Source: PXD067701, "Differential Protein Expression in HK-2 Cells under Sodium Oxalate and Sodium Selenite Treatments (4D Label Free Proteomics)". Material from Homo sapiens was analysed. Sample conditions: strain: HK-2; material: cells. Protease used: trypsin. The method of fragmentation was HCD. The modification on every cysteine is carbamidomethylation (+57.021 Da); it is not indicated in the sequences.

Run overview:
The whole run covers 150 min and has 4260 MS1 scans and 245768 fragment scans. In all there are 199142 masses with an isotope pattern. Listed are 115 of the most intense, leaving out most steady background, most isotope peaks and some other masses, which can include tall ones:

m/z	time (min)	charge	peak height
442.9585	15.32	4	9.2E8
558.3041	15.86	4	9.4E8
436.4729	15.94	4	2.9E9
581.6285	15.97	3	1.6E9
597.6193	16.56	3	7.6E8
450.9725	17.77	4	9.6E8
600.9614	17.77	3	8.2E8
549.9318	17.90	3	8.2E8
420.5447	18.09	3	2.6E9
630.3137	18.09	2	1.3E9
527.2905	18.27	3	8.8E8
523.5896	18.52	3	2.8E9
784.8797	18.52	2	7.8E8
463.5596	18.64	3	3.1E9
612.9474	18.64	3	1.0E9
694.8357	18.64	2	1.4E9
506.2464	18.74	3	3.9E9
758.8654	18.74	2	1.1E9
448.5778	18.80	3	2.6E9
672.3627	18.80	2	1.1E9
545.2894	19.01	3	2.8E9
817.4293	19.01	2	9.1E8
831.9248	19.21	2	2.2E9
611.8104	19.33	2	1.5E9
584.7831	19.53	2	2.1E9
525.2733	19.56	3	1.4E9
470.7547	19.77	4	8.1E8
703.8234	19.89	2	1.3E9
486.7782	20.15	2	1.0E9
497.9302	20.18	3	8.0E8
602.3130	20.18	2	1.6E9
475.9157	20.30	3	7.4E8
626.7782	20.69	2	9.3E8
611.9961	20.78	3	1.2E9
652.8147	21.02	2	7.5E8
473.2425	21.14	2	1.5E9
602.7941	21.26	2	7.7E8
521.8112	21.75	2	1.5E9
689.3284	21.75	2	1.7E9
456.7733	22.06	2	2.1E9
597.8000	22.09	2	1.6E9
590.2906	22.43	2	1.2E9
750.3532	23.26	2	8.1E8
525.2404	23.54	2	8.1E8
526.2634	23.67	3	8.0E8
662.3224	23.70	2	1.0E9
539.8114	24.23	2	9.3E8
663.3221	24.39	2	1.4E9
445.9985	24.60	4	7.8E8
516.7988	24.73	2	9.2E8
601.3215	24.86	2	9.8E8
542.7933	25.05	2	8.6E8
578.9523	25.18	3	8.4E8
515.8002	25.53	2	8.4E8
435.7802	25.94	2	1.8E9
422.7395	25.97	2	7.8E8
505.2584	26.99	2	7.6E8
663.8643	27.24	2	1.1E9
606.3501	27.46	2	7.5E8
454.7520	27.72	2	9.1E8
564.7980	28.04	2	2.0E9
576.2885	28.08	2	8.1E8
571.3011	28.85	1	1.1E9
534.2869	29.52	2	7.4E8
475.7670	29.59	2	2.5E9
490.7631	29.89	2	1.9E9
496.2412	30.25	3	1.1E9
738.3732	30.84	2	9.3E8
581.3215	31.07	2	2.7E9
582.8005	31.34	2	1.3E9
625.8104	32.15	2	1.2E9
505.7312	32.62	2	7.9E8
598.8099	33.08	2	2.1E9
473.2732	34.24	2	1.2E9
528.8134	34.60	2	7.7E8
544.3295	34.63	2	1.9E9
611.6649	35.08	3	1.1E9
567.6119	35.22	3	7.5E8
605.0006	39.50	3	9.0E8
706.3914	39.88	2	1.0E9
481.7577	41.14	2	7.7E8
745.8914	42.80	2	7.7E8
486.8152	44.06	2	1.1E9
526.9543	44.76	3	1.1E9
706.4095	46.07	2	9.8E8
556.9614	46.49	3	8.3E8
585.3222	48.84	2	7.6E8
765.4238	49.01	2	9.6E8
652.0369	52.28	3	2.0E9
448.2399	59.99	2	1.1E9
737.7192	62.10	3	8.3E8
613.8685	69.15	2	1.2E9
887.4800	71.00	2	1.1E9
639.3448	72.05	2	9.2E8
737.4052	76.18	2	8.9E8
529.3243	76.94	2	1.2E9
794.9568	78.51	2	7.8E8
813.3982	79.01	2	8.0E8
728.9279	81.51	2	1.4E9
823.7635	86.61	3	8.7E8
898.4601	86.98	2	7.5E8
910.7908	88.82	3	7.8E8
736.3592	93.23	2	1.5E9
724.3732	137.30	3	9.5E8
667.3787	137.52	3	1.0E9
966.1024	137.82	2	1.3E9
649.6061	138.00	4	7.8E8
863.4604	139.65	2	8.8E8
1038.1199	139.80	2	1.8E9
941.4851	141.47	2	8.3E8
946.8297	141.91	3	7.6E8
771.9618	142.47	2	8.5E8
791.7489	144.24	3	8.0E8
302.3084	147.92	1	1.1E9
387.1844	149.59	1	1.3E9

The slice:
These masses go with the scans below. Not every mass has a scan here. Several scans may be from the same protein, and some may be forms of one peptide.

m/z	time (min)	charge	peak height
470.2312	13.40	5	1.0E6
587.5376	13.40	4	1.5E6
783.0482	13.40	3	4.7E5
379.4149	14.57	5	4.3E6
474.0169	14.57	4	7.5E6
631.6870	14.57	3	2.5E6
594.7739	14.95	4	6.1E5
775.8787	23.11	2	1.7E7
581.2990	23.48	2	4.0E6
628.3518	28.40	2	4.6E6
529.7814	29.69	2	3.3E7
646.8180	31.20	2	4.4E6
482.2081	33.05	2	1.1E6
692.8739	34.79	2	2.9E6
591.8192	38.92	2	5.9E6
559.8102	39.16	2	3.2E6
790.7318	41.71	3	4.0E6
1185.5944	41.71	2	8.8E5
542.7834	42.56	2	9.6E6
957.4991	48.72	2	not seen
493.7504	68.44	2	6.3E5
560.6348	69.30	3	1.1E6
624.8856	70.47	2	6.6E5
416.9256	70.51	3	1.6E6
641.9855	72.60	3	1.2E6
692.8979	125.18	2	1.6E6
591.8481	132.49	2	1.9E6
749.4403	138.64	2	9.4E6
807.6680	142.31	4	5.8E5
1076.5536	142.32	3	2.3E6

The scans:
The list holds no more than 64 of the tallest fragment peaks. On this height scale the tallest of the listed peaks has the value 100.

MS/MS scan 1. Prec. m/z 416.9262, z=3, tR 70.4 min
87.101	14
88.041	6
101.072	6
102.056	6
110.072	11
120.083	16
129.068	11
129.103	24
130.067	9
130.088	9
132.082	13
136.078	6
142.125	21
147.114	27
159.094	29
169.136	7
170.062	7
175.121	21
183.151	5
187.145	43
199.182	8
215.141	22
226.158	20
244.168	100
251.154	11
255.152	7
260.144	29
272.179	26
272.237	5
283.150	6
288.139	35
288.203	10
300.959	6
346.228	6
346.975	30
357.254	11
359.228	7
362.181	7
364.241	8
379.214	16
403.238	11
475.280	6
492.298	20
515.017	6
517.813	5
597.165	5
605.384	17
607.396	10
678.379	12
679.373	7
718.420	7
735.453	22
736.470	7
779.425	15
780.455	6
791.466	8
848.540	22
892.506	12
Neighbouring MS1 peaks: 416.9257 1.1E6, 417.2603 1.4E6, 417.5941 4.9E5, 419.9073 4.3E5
Candidate sequences:
#1 ITWIQHLIPK: almost certain, 99%
Peak identities: 147.114 (y1), 244.168 (y2), 357.254 (y3), 607.396 (y5), 735.453 (y6), 848.540 (y7), 517.813 (y8²⁺), 215.141 (b2), 779.425 (b6), 892.506 (b7), 129.103 (y1-H2O), 130.088 (y1-NH3), 226.158 (y2-H2O), 718.420 (y6-NH3), 187.145 (a2), 251.154 (int HL), 288.139 (int TW), 379.214 (int IQH), 492.298 (int IQHL), 101.072 (Imm-Q), 110.072 (Imm-H), 159.094 (Imm-W)

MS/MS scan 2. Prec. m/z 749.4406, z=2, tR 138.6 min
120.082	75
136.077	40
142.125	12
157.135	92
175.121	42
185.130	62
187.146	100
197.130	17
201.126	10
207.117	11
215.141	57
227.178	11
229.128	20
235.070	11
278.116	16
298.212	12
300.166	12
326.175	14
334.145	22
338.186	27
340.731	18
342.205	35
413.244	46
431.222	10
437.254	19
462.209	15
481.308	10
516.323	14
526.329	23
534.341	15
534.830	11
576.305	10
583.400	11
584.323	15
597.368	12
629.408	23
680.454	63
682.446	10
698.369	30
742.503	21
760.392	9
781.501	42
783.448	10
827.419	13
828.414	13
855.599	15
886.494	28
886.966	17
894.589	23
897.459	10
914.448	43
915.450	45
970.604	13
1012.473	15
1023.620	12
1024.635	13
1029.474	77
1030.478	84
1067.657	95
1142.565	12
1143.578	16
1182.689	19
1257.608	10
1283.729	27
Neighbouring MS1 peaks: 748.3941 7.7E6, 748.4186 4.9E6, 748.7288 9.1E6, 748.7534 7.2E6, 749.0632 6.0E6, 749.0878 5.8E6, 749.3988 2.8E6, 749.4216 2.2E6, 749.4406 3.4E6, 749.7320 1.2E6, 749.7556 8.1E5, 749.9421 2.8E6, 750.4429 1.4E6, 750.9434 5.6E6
Candidate sequences:
#1 LTTDPDLILEVLR: almost certain, 99%
Peak identities: 175.121 (y1), 516.323 (y4), 629.408 (y5), 970.604 (y8), 1067.657 (y9), 1182.689 (y10), 1283.729 (y11), 215.141 (b2), 431.222 (b4), 197.130 (b2-H2O), 187.146 (a2), 326.175 (int PDL), 342.205 (int DLI)
Apparently also in the isolation window: M[Oxidation]SVQPTVSLGGFEITPPVVLR, 3+, precursor 748.42. Ions: 334.145 (b3), 462.209 (b4), 583.400 (y5), 680.454 (y6), 781.501 (y7), 894.589 (y8)

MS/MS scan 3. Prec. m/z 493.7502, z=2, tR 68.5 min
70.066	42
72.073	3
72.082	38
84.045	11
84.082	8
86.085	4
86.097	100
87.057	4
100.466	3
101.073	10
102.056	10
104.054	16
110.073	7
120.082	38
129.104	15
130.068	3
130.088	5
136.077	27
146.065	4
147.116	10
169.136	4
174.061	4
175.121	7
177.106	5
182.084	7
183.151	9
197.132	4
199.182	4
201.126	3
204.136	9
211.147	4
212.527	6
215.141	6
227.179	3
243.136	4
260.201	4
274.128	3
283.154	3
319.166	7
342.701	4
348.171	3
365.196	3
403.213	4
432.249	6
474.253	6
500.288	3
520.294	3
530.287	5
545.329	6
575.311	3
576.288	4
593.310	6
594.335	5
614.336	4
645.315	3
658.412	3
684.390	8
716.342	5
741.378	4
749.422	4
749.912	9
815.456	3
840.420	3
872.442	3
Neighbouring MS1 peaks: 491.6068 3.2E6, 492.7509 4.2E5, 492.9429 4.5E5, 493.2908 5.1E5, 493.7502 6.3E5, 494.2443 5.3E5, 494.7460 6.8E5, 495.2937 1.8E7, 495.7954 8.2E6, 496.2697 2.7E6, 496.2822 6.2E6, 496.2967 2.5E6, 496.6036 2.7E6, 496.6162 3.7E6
Candidate sequences:
#1 [Acetyl]-MEPLAPMR: highly likely, 95%
Peak identities: 175.121 (y1), 403.213 (y3), 474.253 (y4), 684.390 (y6), 342.701 (y6²⁺), 174.061 (b1), 146.065 (a1), 70.066 (Imm-P), 84.045 (Imm-E-H2O), 86.097 (Imm-L/I), 102.056 (Imm-E), 104.054 (Imm-M)

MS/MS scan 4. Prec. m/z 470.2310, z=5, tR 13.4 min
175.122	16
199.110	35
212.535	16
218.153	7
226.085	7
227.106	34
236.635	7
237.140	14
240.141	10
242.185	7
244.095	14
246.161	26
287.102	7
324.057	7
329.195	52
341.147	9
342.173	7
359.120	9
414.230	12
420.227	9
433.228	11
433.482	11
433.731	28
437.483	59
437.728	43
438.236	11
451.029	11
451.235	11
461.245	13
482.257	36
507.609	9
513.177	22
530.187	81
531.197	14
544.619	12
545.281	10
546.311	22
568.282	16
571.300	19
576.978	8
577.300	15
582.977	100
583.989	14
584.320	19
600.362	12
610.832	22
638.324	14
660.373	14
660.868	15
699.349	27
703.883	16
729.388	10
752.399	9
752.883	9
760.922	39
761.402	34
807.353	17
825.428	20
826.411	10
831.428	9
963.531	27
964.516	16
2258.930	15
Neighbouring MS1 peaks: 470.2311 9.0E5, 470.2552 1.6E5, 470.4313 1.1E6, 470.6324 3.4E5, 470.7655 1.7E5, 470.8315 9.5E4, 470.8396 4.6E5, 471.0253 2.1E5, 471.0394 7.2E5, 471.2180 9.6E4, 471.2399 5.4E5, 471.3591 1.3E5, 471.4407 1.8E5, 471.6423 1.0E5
Candidate sequences:
#1 NEDNGAPENSVEKPHEKPEAR: almost certain, 99%
Peak identities: 175.122 (y1), 246.161 (y2), 236.635 (y4²⁺), 600.362 (y5), 729.388 (y6), 433.731 (y7²⁺), 963.531 (y8), 482.257 (y8²⁺), 546.311 (y9²⁺), 610.832 (y10²⁺), 660.373 (y11²⁺), 703.883 (y12²⁺), 507.609 (y13³⁺), 825.428 (y14²⁺), 582.977 (y15³⁺), 244.095 (b2), 359.120 (b3), 530.187 (b5), 752.399 (y13-NH3²⁺), 226.085 (b2-H2O), 287.102 (int DNG)

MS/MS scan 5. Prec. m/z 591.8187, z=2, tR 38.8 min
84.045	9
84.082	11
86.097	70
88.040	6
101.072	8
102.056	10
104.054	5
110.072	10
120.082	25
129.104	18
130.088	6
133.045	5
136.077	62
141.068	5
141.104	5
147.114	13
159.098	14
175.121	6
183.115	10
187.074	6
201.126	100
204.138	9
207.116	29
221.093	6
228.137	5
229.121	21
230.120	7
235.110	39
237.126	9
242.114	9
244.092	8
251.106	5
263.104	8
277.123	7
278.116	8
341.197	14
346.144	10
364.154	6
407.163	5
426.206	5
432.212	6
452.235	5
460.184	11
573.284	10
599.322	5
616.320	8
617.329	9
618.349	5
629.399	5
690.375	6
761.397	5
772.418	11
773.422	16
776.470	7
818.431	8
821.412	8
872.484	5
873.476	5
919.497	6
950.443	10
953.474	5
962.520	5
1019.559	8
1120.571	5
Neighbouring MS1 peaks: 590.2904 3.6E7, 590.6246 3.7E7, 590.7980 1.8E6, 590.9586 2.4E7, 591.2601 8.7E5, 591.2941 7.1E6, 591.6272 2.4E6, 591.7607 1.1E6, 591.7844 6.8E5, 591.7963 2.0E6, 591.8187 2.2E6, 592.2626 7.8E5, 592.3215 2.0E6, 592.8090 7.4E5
Candidate sequences:
#1 YGGEFIQQLK: more likely than not, 80%
Peak identities: 147.114 (y1), 629.399 (y5), 776.470 (y6), 962.520 (y8), 1019.559 (y9), 221.093 (b2), 278.116 (b3), 407.163 (b4), 129.104 (y1-H2O), 130.088 (y1-NH3), 244.092 (int GGE), 84.045 (Imm-E-H2O), 84.082 (Imm-K-NH3), 86.097 (Imm-L/I), 101.072 (Imm-Q), 102.056 (Imm-E), 120.082 (Imm-F), 136.077 (Imm-Y)

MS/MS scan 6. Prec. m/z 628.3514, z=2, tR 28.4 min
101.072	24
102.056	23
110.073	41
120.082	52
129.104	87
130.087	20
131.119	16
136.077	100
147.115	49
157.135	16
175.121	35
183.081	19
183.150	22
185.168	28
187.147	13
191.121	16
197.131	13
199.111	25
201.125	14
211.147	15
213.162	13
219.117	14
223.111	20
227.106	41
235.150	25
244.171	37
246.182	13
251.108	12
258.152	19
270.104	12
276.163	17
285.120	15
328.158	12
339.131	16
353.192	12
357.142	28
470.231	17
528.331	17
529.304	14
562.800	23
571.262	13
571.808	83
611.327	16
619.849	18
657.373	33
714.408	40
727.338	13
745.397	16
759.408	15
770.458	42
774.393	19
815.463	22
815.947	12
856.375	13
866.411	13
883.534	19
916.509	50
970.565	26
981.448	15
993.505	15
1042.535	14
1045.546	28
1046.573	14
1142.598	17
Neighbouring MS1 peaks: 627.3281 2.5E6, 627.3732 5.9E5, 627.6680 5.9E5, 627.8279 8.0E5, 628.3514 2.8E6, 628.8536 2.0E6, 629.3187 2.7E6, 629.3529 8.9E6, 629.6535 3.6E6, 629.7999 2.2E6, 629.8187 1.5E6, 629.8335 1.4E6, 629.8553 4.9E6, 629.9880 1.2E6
Candidate sequences:
#1 IPETTPIEEVK: almost certain, 99%
Peak identities: 147.115 (y1), 246.182 (y2), 714.408 (y6), 815.463 (y7), 916.509 (y8), 1045.546 (y9), 1142.598 (y10), 571.808 (y10²⁺), 211.147 (b2), 129.104 (y1-H2O), 130.087 (y1-NH3), 562.800 (y10-H2O²⁺), 183.150 (a2), 619.849 (precursor-NH3²⁺), 102.056 (Imm-E)

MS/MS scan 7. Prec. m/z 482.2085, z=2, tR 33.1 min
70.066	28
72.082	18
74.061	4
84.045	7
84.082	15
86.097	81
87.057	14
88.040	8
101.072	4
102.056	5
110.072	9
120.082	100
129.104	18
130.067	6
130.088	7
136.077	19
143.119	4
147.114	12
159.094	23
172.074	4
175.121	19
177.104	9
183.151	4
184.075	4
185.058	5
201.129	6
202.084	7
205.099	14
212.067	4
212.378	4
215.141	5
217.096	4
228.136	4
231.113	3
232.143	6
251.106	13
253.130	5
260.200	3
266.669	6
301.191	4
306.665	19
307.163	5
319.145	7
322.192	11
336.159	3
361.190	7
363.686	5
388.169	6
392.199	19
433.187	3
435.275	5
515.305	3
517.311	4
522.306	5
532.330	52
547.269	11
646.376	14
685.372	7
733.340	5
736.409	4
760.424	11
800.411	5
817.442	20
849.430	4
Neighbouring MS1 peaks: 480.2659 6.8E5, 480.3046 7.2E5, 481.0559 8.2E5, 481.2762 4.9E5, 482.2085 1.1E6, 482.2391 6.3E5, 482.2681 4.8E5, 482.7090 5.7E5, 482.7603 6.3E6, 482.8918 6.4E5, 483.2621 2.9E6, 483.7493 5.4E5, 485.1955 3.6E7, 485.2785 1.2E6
Candidate sequences:
#1 DDWWEGR: more likely than not, 80%
Peak identities: 175.121 (y1), 232.143 (y2), 361.190 (y3), 547.269 (y4), 88.040 (a1), 84.045 (Imm-E-H2O), 102.056 (Imm-E), 159.094 (Imm-W)

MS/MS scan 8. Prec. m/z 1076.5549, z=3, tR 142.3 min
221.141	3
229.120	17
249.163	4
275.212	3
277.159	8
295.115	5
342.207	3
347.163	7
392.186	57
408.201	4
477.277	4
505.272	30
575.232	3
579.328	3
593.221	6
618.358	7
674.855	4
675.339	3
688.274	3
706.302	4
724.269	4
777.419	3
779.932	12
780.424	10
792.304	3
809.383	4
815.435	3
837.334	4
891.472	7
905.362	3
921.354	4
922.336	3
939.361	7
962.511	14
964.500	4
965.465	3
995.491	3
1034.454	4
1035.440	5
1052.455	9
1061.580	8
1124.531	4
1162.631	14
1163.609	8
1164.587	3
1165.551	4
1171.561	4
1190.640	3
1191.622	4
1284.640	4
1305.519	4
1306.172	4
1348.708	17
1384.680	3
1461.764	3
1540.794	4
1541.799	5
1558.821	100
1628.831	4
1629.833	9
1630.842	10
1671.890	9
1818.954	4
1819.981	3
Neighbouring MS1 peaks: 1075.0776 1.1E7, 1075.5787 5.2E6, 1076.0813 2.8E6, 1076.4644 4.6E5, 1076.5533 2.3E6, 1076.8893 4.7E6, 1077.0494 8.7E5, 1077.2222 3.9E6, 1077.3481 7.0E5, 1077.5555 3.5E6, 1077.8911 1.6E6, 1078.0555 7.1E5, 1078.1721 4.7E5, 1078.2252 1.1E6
Candidate sequences:
#1 DLYLISQMDSDQFIPIWTVANMEEIKK: almost certain, 99%
Peak identities: 275.212 (y2), 777.419 (y6), 891.472 (y7), 962.511 (y8), 1061.580 (y9), 1162.631 (y10), 1348.708 (y11), 674.855 (y11²⁺), 1558.821 (y13), 779.932 (y13²⁺), 229.120 (b2), 392.186 (b3), 505.272 (b4), 618.358 (b5), 964.500 (b8), 1541.799 (y13-NH3), 815.435 (b7-H2O), 477.277 (a4), 249.163 (int LY-CO), 277.159 (int LY)

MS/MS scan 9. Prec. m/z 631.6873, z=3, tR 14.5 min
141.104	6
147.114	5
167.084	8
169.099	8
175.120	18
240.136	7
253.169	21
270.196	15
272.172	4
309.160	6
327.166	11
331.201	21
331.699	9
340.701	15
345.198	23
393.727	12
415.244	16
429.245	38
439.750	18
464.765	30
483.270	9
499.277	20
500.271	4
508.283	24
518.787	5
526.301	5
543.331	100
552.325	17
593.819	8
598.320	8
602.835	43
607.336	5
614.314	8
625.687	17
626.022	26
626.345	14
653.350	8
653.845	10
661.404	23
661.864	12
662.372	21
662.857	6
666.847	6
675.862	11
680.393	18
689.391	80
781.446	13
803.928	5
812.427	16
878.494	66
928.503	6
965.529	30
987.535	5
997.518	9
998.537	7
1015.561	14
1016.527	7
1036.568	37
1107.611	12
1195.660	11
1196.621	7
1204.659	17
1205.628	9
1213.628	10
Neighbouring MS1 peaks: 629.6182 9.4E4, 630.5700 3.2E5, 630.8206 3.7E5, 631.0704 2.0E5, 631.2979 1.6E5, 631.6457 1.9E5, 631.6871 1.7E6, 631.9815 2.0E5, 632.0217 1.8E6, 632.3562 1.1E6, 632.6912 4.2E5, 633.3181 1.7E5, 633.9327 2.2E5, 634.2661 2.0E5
Candidate sequences:
#1 IRPGQHPAASPTHPSAIR: almost certain, 99%
Peak identities: 175.120 (y1), 543.331 (y5), 272.172 (y5²⁺), 680.393 (y6), 340.701 (y6²⁺), 781.446 (y7), 878.494 (y8), 439.750 (y8²⁺), 965.529 (y9), 483.270 (y9²⁺), 1036.568 (y10), 518.787 (y10²⁺), 1107.611 (y11), 1204.659 (y12), 602.835 (y12²⁺), 812.427 (y16²⁺), 270.196 (b2), 552.325 (b5), 689.391 (b6), 345.198 (b6²⁺), 393.727 (b7²⁺), 429.245 (b8²⁺), 928.503 (b9), 464.765 (b9²⁺), 1015.561 (b10), 508.283 (b10²⁺), 607.336 (b12²⁺), 675.862 (b13²⁺), 526.301 (y5-NH3), 662.372 (y6-H2O), 331.699 (y6-H2O²⁺), 593.819 (y12-H2O²⁺), 662.857 (y13-NH3²⁺), 803.928 (y16-NH3²⁺), 253.169 (b2-NH3), 998.537 (b10-NH3), 499.277 (b10-H2O²⁺), 1195.660 (b12-H2O), 1196.621 (b12-NH3), 598.320 (b12-H2O²⁺), 666.847 (b13-H2O²⁺), 625.687 (precursor-H2O³⁺), 626.022 (precursor-NH3³⁺), 141.104 (int PA-CO), 169.099 (int PA), 240.136 (int PAA)

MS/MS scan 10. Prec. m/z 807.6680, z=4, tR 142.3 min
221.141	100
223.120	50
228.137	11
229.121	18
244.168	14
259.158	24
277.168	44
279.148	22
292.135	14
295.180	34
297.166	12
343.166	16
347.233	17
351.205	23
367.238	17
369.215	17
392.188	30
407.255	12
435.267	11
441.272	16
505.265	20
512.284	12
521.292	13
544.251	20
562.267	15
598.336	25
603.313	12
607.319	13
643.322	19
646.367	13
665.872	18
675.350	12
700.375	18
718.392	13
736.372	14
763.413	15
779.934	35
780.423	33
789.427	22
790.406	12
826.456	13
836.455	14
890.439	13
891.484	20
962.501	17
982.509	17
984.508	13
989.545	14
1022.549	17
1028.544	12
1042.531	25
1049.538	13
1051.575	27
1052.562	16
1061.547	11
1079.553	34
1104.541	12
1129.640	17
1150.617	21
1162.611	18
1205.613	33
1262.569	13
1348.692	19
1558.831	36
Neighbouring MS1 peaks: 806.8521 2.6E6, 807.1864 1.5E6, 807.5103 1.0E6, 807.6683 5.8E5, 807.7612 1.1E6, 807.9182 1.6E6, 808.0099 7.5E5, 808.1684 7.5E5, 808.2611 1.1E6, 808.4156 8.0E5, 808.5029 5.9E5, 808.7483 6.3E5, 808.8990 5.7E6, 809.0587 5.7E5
The same neutral mass as scan 8, at another charge and at about the same time. Recurring here: that scan's b2, b3, b4, y8, y10, y11 and y13.
Candidate sequences:
#1 DLYLISQMDSDQFIPIWTVANMEEIKK: highly likely, 90%
Peak identities: 646.367 (y5), 962.501 (y8), 1061.547 (y9), 1162.611 (y10), 1348.692 (y11), 1558.831 (y13), 836.455 (y14²⁺), 229.121 (b2), 392.188 (b3), 505.265 (b4), 1022.549 (y17-H2O²⁺)

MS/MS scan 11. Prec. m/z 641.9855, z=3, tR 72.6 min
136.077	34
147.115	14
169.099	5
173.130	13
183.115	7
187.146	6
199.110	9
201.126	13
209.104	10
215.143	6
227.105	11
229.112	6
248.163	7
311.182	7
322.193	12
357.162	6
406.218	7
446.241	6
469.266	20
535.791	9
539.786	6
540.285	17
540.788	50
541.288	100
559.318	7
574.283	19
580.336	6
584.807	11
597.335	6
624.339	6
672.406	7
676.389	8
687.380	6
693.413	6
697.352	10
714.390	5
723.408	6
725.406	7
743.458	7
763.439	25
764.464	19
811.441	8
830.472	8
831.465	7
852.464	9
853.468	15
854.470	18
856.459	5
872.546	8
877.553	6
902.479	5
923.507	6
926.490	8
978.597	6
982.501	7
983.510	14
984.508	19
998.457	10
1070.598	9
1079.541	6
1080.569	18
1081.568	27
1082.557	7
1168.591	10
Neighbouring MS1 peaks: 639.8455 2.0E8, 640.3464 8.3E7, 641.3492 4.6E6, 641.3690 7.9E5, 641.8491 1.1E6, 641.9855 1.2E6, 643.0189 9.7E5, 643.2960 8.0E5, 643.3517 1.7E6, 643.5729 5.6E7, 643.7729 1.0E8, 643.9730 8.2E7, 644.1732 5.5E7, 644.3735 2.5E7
Candidate sequences:
#1 AHIFPMADDYSDSLITK: highly likely, 90%
Peak identities: 147.115 (y1), 248.163 (y2), 676.389 (y6), 763.439 (y7), 926.490 (y8), 209.104 (b2), 322.193 (b3), 469.266 (b4), 697.352 (b6), 998.457 (b9), 136.077 (Imm-Y)

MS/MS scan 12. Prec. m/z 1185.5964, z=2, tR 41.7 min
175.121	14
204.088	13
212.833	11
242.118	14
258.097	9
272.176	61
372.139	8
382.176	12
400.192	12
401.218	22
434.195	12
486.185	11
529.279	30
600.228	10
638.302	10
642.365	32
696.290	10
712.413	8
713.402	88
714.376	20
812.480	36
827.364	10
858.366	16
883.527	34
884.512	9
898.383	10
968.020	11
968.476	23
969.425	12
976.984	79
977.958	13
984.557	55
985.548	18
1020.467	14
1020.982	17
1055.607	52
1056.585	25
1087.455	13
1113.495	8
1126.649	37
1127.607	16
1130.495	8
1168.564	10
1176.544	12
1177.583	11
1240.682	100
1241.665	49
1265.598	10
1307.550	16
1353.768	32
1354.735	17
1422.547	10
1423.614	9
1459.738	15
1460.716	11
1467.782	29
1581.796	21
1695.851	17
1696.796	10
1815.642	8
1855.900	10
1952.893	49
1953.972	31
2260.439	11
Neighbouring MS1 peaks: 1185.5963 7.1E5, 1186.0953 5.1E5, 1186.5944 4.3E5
Candidate sequences:
#1 ASTASPCNNNINAATAVALQEPR: almost certain, 99%
Peak identities: 175.121 (y1), 272.176 (y2), 401.218 (y3), 529.279 (y4), 642.365 (y5), 713.402 (y6), 812.480 (y7), 883.527 (y8), 984.557 (y9), 1055.607 (y10), 1126.649 (y11), 1240.682 (y12), 1353.768 (y13), 1467.782 (y14), 1855.900 (y17), 976.984 (y18²⁺), 1130.495 (b11), 968.476 (y18-NH3²⁺), 242.118 (b3-H2O), 400.192 (b5-H2O), 1113.495 (b11-NH3), 1952.893 (b20-NH3), 372.139 (int PCN), 486.185 (int PCNN), 600.228 (int PCNNN)

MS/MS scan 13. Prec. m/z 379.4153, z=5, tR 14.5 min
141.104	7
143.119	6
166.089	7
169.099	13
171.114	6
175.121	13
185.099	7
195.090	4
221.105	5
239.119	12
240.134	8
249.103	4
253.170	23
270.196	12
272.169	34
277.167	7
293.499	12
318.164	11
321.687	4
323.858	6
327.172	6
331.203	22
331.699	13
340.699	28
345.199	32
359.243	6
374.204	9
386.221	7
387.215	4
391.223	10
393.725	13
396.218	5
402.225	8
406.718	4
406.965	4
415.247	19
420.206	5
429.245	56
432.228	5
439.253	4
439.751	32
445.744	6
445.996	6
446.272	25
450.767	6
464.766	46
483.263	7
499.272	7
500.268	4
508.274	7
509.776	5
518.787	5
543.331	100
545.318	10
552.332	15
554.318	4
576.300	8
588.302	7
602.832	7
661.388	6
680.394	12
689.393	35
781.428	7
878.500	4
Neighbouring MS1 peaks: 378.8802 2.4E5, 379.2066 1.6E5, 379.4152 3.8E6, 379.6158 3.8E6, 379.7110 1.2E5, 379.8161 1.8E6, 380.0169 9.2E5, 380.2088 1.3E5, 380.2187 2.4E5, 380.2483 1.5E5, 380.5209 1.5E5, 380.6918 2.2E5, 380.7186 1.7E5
The same neutral mass as scan 9, in a different charge state and at about the same time. Shared peaks include that scan's y6, y6²⁺, y7, y8, y8²⁺, y9²⁺, y10²⁺ and y12²⁺.
Candidate sequences:
#1 IRPGQHPAASPTHPSAIR: almost certain, 99%
Peak identities: 175.121 (y1), 359.243 (y3), 446.272 (y4), 543.331 (y5), 272.169 (y5²⁺), 680.394 (y6), 340.699 (y6²⁺), 781.428 (y7), 391.223 (y7²⁺), 878.500 (y8), 439.751 (y8²⁺), 293.499 (y8³⁺), 483.263 (y9²⁺), 518.787 (y10²⁺), 602.832 (y12²⁺), 402.225 (y12³⁺), 270.196 (b2), 552.332 (b5), 689.393 (b6), 345.199 (b6²⁺), 393.725 (b7²⁺), 429.245 (b8²⁺), 464.766 (b9²⁺), 508.274 (b10²⁺), 331.699 (y6-H2O²⁺), 509.776 (y10-H2O²⁺), 253.170 (b2-NH3), 499.272 (b10-H2O²⁺), 141.104 (int PA-CO), 169.099 (int PA), 221.105 (int TH-H2O), 239.119 (int TH), 327.172 (int PAAS), 420.206 (int PGQH)

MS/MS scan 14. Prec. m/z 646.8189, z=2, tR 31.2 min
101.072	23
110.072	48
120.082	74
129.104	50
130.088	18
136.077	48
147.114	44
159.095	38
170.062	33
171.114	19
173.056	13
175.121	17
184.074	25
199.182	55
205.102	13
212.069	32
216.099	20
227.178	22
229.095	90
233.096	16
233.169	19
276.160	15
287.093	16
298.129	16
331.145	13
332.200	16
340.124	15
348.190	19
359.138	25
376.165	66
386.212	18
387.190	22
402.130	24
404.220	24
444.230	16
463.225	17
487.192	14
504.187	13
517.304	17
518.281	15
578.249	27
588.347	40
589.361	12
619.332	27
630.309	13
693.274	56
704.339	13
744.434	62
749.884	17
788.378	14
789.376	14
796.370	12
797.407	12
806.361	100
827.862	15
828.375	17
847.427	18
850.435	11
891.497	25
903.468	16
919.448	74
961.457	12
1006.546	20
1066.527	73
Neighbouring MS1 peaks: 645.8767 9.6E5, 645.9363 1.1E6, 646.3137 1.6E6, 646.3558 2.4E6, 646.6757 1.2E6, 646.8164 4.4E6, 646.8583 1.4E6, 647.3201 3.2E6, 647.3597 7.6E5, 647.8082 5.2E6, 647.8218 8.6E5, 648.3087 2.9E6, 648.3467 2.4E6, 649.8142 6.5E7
Candidate sequences:
#1 DGNDFGVAIQEK: almost certain, 99%
Peak identities: 147.114 (y1), 276.160 (y2), 404.220 (y3), 517.304 (y4), 588.347 (y5), 744.434 (y7), 891.497 (y8), 1006.546 (y9), 173.056 (b2), 287.093 (b3), 402.130 (b4), 129.104 (y1-H2O), 130.088 (y1-NH3), 386.212 (y3-H2O), 387.190 (y3-NH3), 101.072 (Imm-Q), 120.082 (Imm-F)

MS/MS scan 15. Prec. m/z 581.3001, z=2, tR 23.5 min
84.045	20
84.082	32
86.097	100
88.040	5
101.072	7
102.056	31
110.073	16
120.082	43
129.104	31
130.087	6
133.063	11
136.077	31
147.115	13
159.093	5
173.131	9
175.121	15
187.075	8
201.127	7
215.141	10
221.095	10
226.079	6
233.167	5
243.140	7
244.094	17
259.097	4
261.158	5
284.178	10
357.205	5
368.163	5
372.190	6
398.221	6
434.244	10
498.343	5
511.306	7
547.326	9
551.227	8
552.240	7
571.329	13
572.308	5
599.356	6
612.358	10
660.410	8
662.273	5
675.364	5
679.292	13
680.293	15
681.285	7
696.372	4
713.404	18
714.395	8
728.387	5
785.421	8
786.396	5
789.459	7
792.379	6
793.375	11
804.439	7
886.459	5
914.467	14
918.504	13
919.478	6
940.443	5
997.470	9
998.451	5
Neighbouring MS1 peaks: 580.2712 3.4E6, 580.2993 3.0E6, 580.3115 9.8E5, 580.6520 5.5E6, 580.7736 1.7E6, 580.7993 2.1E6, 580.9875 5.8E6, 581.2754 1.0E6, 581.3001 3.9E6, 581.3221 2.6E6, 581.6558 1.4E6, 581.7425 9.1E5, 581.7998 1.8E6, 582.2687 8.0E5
Candidate sequences:
#1 DQEELLASTR: highly likely, 90%
Peak identities: 175.121 (y1), 434.244 (y4), 547.326 (y5), 660.410 (y6), 789.459 (y7), 918.504 (y8), 244.094 (b2), 226.079 (b2-H2O), 88.040 (a1), 84.045 (Imm-E-H2O), 86.097 (Imm-L/I), 101.072 (Imm-Q), 102.056 (Imm-E)

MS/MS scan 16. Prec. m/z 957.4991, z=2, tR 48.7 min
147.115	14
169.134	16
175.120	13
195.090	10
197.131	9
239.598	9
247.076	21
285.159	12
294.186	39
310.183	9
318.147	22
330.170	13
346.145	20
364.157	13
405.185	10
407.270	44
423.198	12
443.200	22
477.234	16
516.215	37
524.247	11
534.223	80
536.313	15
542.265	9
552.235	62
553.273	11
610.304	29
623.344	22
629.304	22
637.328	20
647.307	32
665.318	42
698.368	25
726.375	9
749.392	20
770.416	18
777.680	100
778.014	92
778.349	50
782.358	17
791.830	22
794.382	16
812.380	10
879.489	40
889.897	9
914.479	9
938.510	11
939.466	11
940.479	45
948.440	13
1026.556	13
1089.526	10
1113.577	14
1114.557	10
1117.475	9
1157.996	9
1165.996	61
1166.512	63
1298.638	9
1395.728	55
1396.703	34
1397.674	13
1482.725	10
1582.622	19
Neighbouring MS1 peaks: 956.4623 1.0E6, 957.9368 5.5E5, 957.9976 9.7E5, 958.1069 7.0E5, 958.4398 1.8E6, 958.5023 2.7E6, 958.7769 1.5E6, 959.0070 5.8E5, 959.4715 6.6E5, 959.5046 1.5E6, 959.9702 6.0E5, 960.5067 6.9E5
Candidate sequences:
#1 GLNFSPGQSFPASQAHLR: highly likely, 90%
Peak identities: 175.120 (y1), 879.489 (y8), 1026.556 (y9), 1113.577 (y10), 1395.728 (y13), 698.368 (y13²⁺), 285.159 (b3)

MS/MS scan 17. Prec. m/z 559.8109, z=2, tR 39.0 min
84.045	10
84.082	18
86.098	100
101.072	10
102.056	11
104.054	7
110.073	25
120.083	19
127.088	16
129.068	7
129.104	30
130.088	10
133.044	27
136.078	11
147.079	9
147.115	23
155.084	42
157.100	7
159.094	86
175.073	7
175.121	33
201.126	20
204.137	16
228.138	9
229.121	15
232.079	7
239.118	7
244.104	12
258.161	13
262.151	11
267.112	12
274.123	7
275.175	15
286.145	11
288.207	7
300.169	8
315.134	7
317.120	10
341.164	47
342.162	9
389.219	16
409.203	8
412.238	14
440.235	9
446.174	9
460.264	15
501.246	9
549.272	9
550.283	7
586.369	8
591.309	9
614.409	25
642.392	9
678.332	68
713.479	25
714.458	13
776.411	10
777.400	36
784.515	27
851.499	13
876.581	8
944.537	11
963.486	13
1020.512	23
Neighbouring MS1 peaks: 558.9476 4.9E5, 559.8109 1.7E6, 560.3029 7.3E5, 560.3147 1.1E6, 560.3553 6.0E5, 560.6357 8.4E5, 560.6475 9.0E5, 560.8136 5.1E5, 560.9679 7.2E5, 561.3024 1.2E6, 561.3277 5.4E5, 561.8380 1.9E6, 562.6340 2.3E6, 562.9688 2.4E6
Candidate sequences:
#1 SSCAVNLVLR: highly likely, 90%
Peak identities: 175.121 (y1), 288.207 (y2), 614.409 (y5), 713.479 (y6), 784.515 (y7), 944.537 (y8), 175.073 (b2), 147.079 (a2), 86.098 (Imm-L/I), 133.044 (Imm-C(cam))

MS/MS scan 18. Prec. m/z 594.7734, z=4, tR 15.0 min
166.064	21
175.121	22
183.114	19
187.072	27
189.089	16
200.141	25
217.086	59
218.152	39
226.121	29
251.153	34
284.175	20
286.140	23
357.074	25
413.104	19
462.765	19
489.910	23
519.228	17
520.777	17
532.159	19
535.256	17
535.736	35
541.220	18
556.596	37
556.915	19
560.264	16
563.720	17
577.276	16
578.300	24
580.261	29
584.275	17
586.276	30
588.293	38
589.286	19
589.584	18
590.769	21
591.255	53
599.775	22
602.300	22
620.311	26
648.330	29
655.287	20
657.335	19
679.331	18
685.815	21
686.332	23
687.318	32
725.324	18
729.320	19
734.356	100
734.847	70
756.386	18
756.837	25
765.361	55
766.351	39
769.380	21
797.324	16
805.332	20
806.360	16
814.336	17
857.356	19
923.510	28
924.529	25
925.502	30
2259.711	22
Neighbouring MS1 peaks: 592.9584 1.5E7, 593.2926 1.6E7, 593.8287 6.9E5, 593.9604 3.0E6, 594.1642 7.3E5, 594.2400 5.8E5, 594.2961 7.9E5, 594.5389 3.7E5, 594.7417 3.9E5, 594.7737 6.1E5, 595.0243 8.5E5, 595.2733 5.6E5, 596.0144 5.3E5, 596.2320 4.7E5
Candidate sequences:
#1 KQYDLTGNEEQACNHQNNGR: highly likely, 90%
Peak identities: 175.121 (y1), 588.293 (y5), 535.736 (y9²⁺), 599.775 (y10²⁺), 814.336 (y14²⁺), 535.256 (b4), 648.330 (b5), 286.140 (y5-NH3²⁺), 591.255 (y10-NH3²⁺), 655.287 (y11-H2O²⁺), 805.332 (y14-H2O²⁺)

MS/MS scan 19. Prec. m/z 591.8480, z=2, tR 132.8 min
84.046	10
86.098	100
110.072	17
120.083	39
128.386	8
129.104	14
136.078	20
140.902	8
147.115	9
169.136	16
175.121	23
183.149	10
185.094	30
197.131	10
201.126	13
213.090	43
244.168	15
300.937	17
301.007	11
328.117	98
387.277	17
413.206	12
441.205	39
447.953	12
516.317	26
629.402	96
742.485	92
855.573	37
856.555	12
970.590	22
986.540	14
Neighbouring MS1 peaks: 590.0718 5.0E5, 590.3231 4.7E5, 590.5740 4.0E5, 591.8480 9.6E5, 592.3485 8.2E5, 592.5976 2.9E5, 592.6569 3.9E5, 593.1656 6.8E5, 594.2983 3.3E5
Compared with scan 2, this peptide measures about 315.19 Da lighter. Recurring here: scan 2's y1, y4, y5 and y8.
Candidate sequences:
#1 DPDLILEVLR: almost certain, 99%
Peak identities: 175.121 (y1), 387.277 (y3), 516.317 (y4), 629.402 (y5), 742.485 (y6), 855.573 (y7), 970.590 (y8), 213.090 (b2), 328.117 (b3), 441.205 (b4), 185.094 (a2), 413.206 (a4), 84.046 (Imm-E-H2O), 86.098 (Imm-L/I)

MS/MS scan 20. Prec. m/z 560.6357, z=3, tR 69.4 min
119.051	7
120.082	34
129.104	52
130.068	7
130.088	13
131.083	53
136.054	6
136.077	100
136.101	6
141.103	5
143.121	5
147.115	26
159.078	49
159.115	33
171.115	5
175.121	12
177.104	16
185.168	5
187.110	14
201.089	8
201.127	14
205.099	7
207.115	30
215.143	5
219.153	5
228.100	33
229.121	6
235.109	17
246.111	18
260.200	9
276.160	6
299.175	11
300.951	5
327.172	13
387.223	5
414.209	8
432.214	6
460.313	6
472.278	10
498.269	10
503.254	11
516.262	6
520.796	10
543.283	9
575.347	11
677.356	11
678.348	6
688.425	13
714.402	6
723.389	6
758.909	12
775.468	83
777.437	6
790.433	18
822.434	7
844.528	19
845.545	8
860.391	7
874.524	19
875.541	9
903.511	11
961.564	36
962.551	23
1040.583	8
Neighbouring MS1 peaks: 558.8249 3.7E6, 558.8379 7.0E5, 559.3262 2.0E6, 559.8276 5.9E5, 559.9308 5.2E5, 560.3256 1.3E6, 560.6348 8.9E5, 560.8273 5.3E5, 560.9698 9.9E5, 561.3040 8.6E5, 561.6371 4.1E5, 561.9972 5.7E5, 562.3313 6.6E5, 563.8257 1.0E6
Candidate sequences:
#1 YAELYHIISSNLEK: almost certain, 99%
Peak identities: 147.115 (y1), 276.160 (y2), 677.356 (y6), 790.433 (y7), 903.511 (y8), 1040.583 (y9), 520.796 (y9²⁺), 723.389 (y12²⁺), 758.909 (y13²⁺), 235.109 (b2), 129.104 (y1-H2O), 130.088 (y1-NH3), 130.068 (y2-NH3²⁺), 207.115 (a2), 136.077 (Imm-Y)

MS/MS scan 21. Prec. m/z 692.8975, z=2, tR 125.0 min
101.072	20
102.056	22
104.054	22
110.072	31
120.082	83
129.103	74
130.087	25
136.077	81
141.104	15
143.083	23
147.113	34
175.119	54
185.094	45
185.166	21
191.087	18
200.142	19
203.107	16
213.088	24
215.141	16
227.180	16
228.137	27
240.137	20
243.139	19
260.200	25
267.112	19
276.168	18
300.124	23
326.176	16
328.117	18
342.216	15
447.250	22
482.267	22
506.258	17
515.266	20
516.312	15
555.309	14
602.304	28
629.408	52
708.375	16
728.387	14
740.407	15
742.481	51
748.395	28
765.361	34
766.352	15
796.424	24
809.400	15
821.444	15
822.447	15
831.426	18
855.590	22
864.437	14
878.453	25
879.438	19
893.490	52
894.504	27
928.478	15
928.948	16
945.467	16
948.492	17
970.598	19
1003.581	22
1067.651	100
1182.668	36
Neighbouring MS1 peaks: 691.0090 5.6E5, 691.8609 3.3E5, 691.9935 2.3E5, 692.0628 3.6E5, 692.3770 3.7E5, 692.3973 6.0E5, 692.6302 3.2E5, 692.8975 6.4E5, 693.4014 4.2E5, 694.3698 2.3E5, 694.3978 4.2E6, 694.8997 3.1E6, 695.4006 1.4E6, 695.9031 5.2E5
Against scan 2, this peptide measures about 113.09 Da lighter. Shared peaks include scan 2's y1, y4, y5, y8, y9 and y10.
Candidate sequences:
#1 TTDPDLILEVLR: almost certain, 99%
Peak identities: 175.119 (y1), 516.312 (y4), 629.408 (y5), 742.481 (y6), 970.598 (y8), 1067.651 (y9), 1182.668 (y10), 185.094 (b2-H2O), 300.124 (b3-H2O), 328.117 (int DPD), 102.056 (Imm-E)

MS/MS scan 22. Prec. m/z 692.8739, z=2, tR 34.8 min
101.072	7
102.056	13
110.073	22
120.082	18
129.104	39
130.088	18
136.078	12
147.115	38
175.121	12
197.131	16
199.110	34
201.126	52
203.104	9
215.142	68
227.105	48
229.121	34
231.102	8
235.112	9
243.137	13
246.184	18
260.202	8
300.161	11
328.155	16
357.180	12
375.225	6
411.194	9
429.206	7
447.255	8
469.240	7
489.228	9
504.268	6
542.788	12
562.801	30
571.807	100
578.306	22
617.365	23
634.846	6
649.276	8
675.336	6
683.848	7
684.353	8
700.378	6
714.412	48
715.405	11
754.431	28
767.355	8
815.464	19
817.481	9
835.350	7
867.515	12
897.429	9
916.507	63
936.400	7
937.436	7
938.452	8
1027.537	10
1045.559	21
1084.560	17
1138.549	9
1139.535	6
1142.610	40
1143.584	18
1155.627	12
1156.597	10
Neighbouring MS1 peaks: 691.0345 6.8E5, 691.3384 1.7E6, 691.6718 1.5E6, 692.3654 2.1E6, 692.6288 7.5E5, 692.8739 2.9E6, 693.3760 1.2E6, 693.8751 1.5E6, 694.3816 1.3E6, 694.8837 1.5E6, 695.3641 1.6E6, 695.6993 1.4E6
Compared with scan 6, the neutral mass is about 129.05 Da heavier. Recurring here: scan 6's y1, y2, y6, y7, y8, y9, y10 and y10²⁺.
Candidate sequences:
#1 EIPETTPIEEVK: almost certain, 99%
Peak identities: 147.115 (y1), 246.184 (y2), 375.225 (y3), 504.268 (y4), 617.365 (y5), 714.412 (y6), 815.464 (y7), 916.507 (y8), 1045.559 (y9), 1142.610 (y10), 571.807 (y10²⁺), 243.137 (b2), 469.240 (b4), 129.104 (y1-H2O), 130.088 (y1-NH3), 1027.537 (y9-H2O), 562.801 (y10-H2O²⁺), 102.056 (a1), 215.142 (a2), 684.353 (precursor-NH3²⁺), 199.110 (int TP), 203.104 (int TT), 227.105 (int PE), 231.102 (int ET), 328.155 (int PET), 429.206 (int PETT)
Apparently also in the isolation window: DLAGCIHGLSNVK, 2+, precursor 692.37. Ions: 229.121 (b2), 300.161 (b3), 357.180 (b4), 754.431 (y7), 767.355 (b7), 867.515 (y8), 1138.549 (b11)

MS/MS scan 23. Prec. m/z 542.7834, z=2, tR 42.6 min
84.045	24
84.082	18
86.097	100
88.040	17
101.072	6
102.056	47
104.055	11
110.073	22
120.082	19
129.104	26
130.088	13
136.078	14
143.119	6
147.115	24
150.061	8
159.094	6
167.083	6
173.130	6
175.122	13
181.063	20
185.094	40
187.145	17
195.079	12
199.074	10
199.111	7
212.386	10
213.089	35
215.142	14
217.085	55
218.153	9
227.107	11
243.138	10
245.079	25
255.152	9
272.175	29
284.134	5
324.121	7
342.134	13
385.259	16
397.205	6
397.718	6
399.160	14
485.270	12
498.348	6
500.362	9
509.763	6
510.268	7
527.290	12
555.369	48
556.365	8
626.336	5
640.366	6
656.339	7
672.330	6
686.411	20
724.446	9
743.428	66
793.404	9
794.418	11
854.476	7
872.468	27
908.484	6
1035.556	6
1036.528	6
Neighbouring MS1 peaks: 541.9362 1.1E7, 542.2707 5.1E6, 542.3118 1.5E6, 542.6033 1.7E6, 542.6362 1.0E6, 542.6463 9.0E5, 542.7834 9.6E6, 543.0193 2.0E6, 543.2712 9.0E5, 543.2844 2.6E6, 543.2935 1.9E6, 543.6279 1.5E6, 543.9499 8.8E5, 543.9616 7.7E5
Candidate sequences:
#1 DPEGMGIIPR: almost certain, 99%
Peak identities: 175.122 (y1), 272.175 (y2), 385.259 (y3), 498.348 (y4), 555.369 (y5), 686.411 (y6), 743.428 (y7), 872.468 (y8), 485.270 (y9²⁺), 213.089 (b2), 342.134 (b3), 399.160 (b4), 255.152 (y2-NH3), 854.476 (y8-H2O), 195.079 (b2-H2O), 324.121 (b3-H2O), 88.040 (a1), 185.094 (a2), 199.111 (int PE-CO), 227.107 (int PE), 84.045 (Imm-E-H2O), 86.097 (Imm-L/I), 102.056 (Imm-E), 104.055 (Imm-M)

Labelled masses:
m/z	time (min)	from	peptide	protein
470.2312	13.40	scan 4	NEDNGAPENSVEKPHEKPEAR	LARP4
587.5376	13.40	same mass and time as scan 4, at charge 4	NEDNGAPENSVEKPHEKPEAR	LARP4
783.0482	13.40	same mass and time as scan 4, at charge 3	NEDNGAPENSVEKPHEKPEAR	LARP4
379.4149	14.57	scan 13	IRPGQHPAASPTHPSAIR	KIF5B
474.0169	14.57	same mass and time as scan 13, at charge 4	IRPGQHPAASPTHPSAIR	KIF5B
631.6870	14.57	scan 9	IRPGQHPAASPTHPSAIR	KIF5B
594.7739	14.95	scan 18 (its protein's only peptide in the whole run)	KQYDLTGNEEQACNHQNNGR	DNAJB14 (rests on one peptide)
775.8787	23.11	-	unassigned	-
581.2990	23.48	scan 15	DQEELLASTR	KIF5B
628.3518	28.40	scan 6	IPETTPIEEVK	LARP4
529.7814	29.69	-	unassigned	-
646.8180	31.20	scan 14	DGNDFGVAIQEK	PSME2
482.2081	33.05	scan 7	DDWWEGR (uncertain)	SRGAP2, if the peptide is right
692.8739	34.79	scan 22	EIPETTPIEEVK	LARP4
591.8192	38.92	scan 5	YGGEFIQQLK (uncertain)	RPRD1B, if the peptide is right
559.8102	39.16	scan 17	SSCAVNLVLR	STK39
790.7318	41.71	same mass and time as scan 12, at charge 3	ASTASPCNNNINAATAVALQEPR	LARP4
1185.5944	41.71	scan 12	ASTASPCNNNINAATAVALQEPR	LARP4
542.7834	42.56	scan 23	DPEGMGIIPR	KIF5B
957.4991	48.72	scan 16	GLNFSPGQSFPASQAHLR	A2M of Bos taurus, a contaminant
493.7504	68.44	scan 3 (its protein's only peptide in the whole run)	[Acetyl]-MEPLAPMR	TMEM181 (rests on one peptide)
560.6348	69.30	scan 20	YAELYHIISSNLEK	PSME2
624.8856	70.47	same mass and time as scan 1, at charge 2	ITWIQHLIPK	PSME2
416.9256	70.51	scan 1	ITWIQHLIPK	PSME2
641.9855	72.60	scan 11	AHIFPMADDYSDSLITK	ALAS1
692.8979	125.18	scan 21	TTDPDLILEVLR	LARP4
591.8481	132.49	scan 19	DPDLILEVLR	LARP4
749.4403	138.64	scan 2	LTTDPDLILEVLR	LARP4
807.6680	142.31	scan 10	DLYLISQMDSDQFIPIWTVANMEEIKK	LARP4
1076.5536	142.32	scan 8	DLYLISQMDSDQFIPIWTVANMEEIKK	LARP4

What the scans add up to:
- Scans 1, 14 and 20: 3 peptides of Proteasome activator complex subunit 2 (PSME2, Q9UL46). These scans cover residues 122-131, 134-145 and 213-226 of its 239 residues.
- Scans 2, 4, 6, 8, 10, 12, 19, 21 and 22: 8 peptides of La-related protein 4 (LARP4, Q71RC2). These scans cover residues 139-178, 205-216, 593-615 and 651-671 of its 724 residues.
- Scans 9, 13, 15 and 23: 3 peptides of Kinesin-1 heavy chain (KIF5B, P33176). These scans cover residues 101-110, 455-464 and 924-941 of its 963 residues.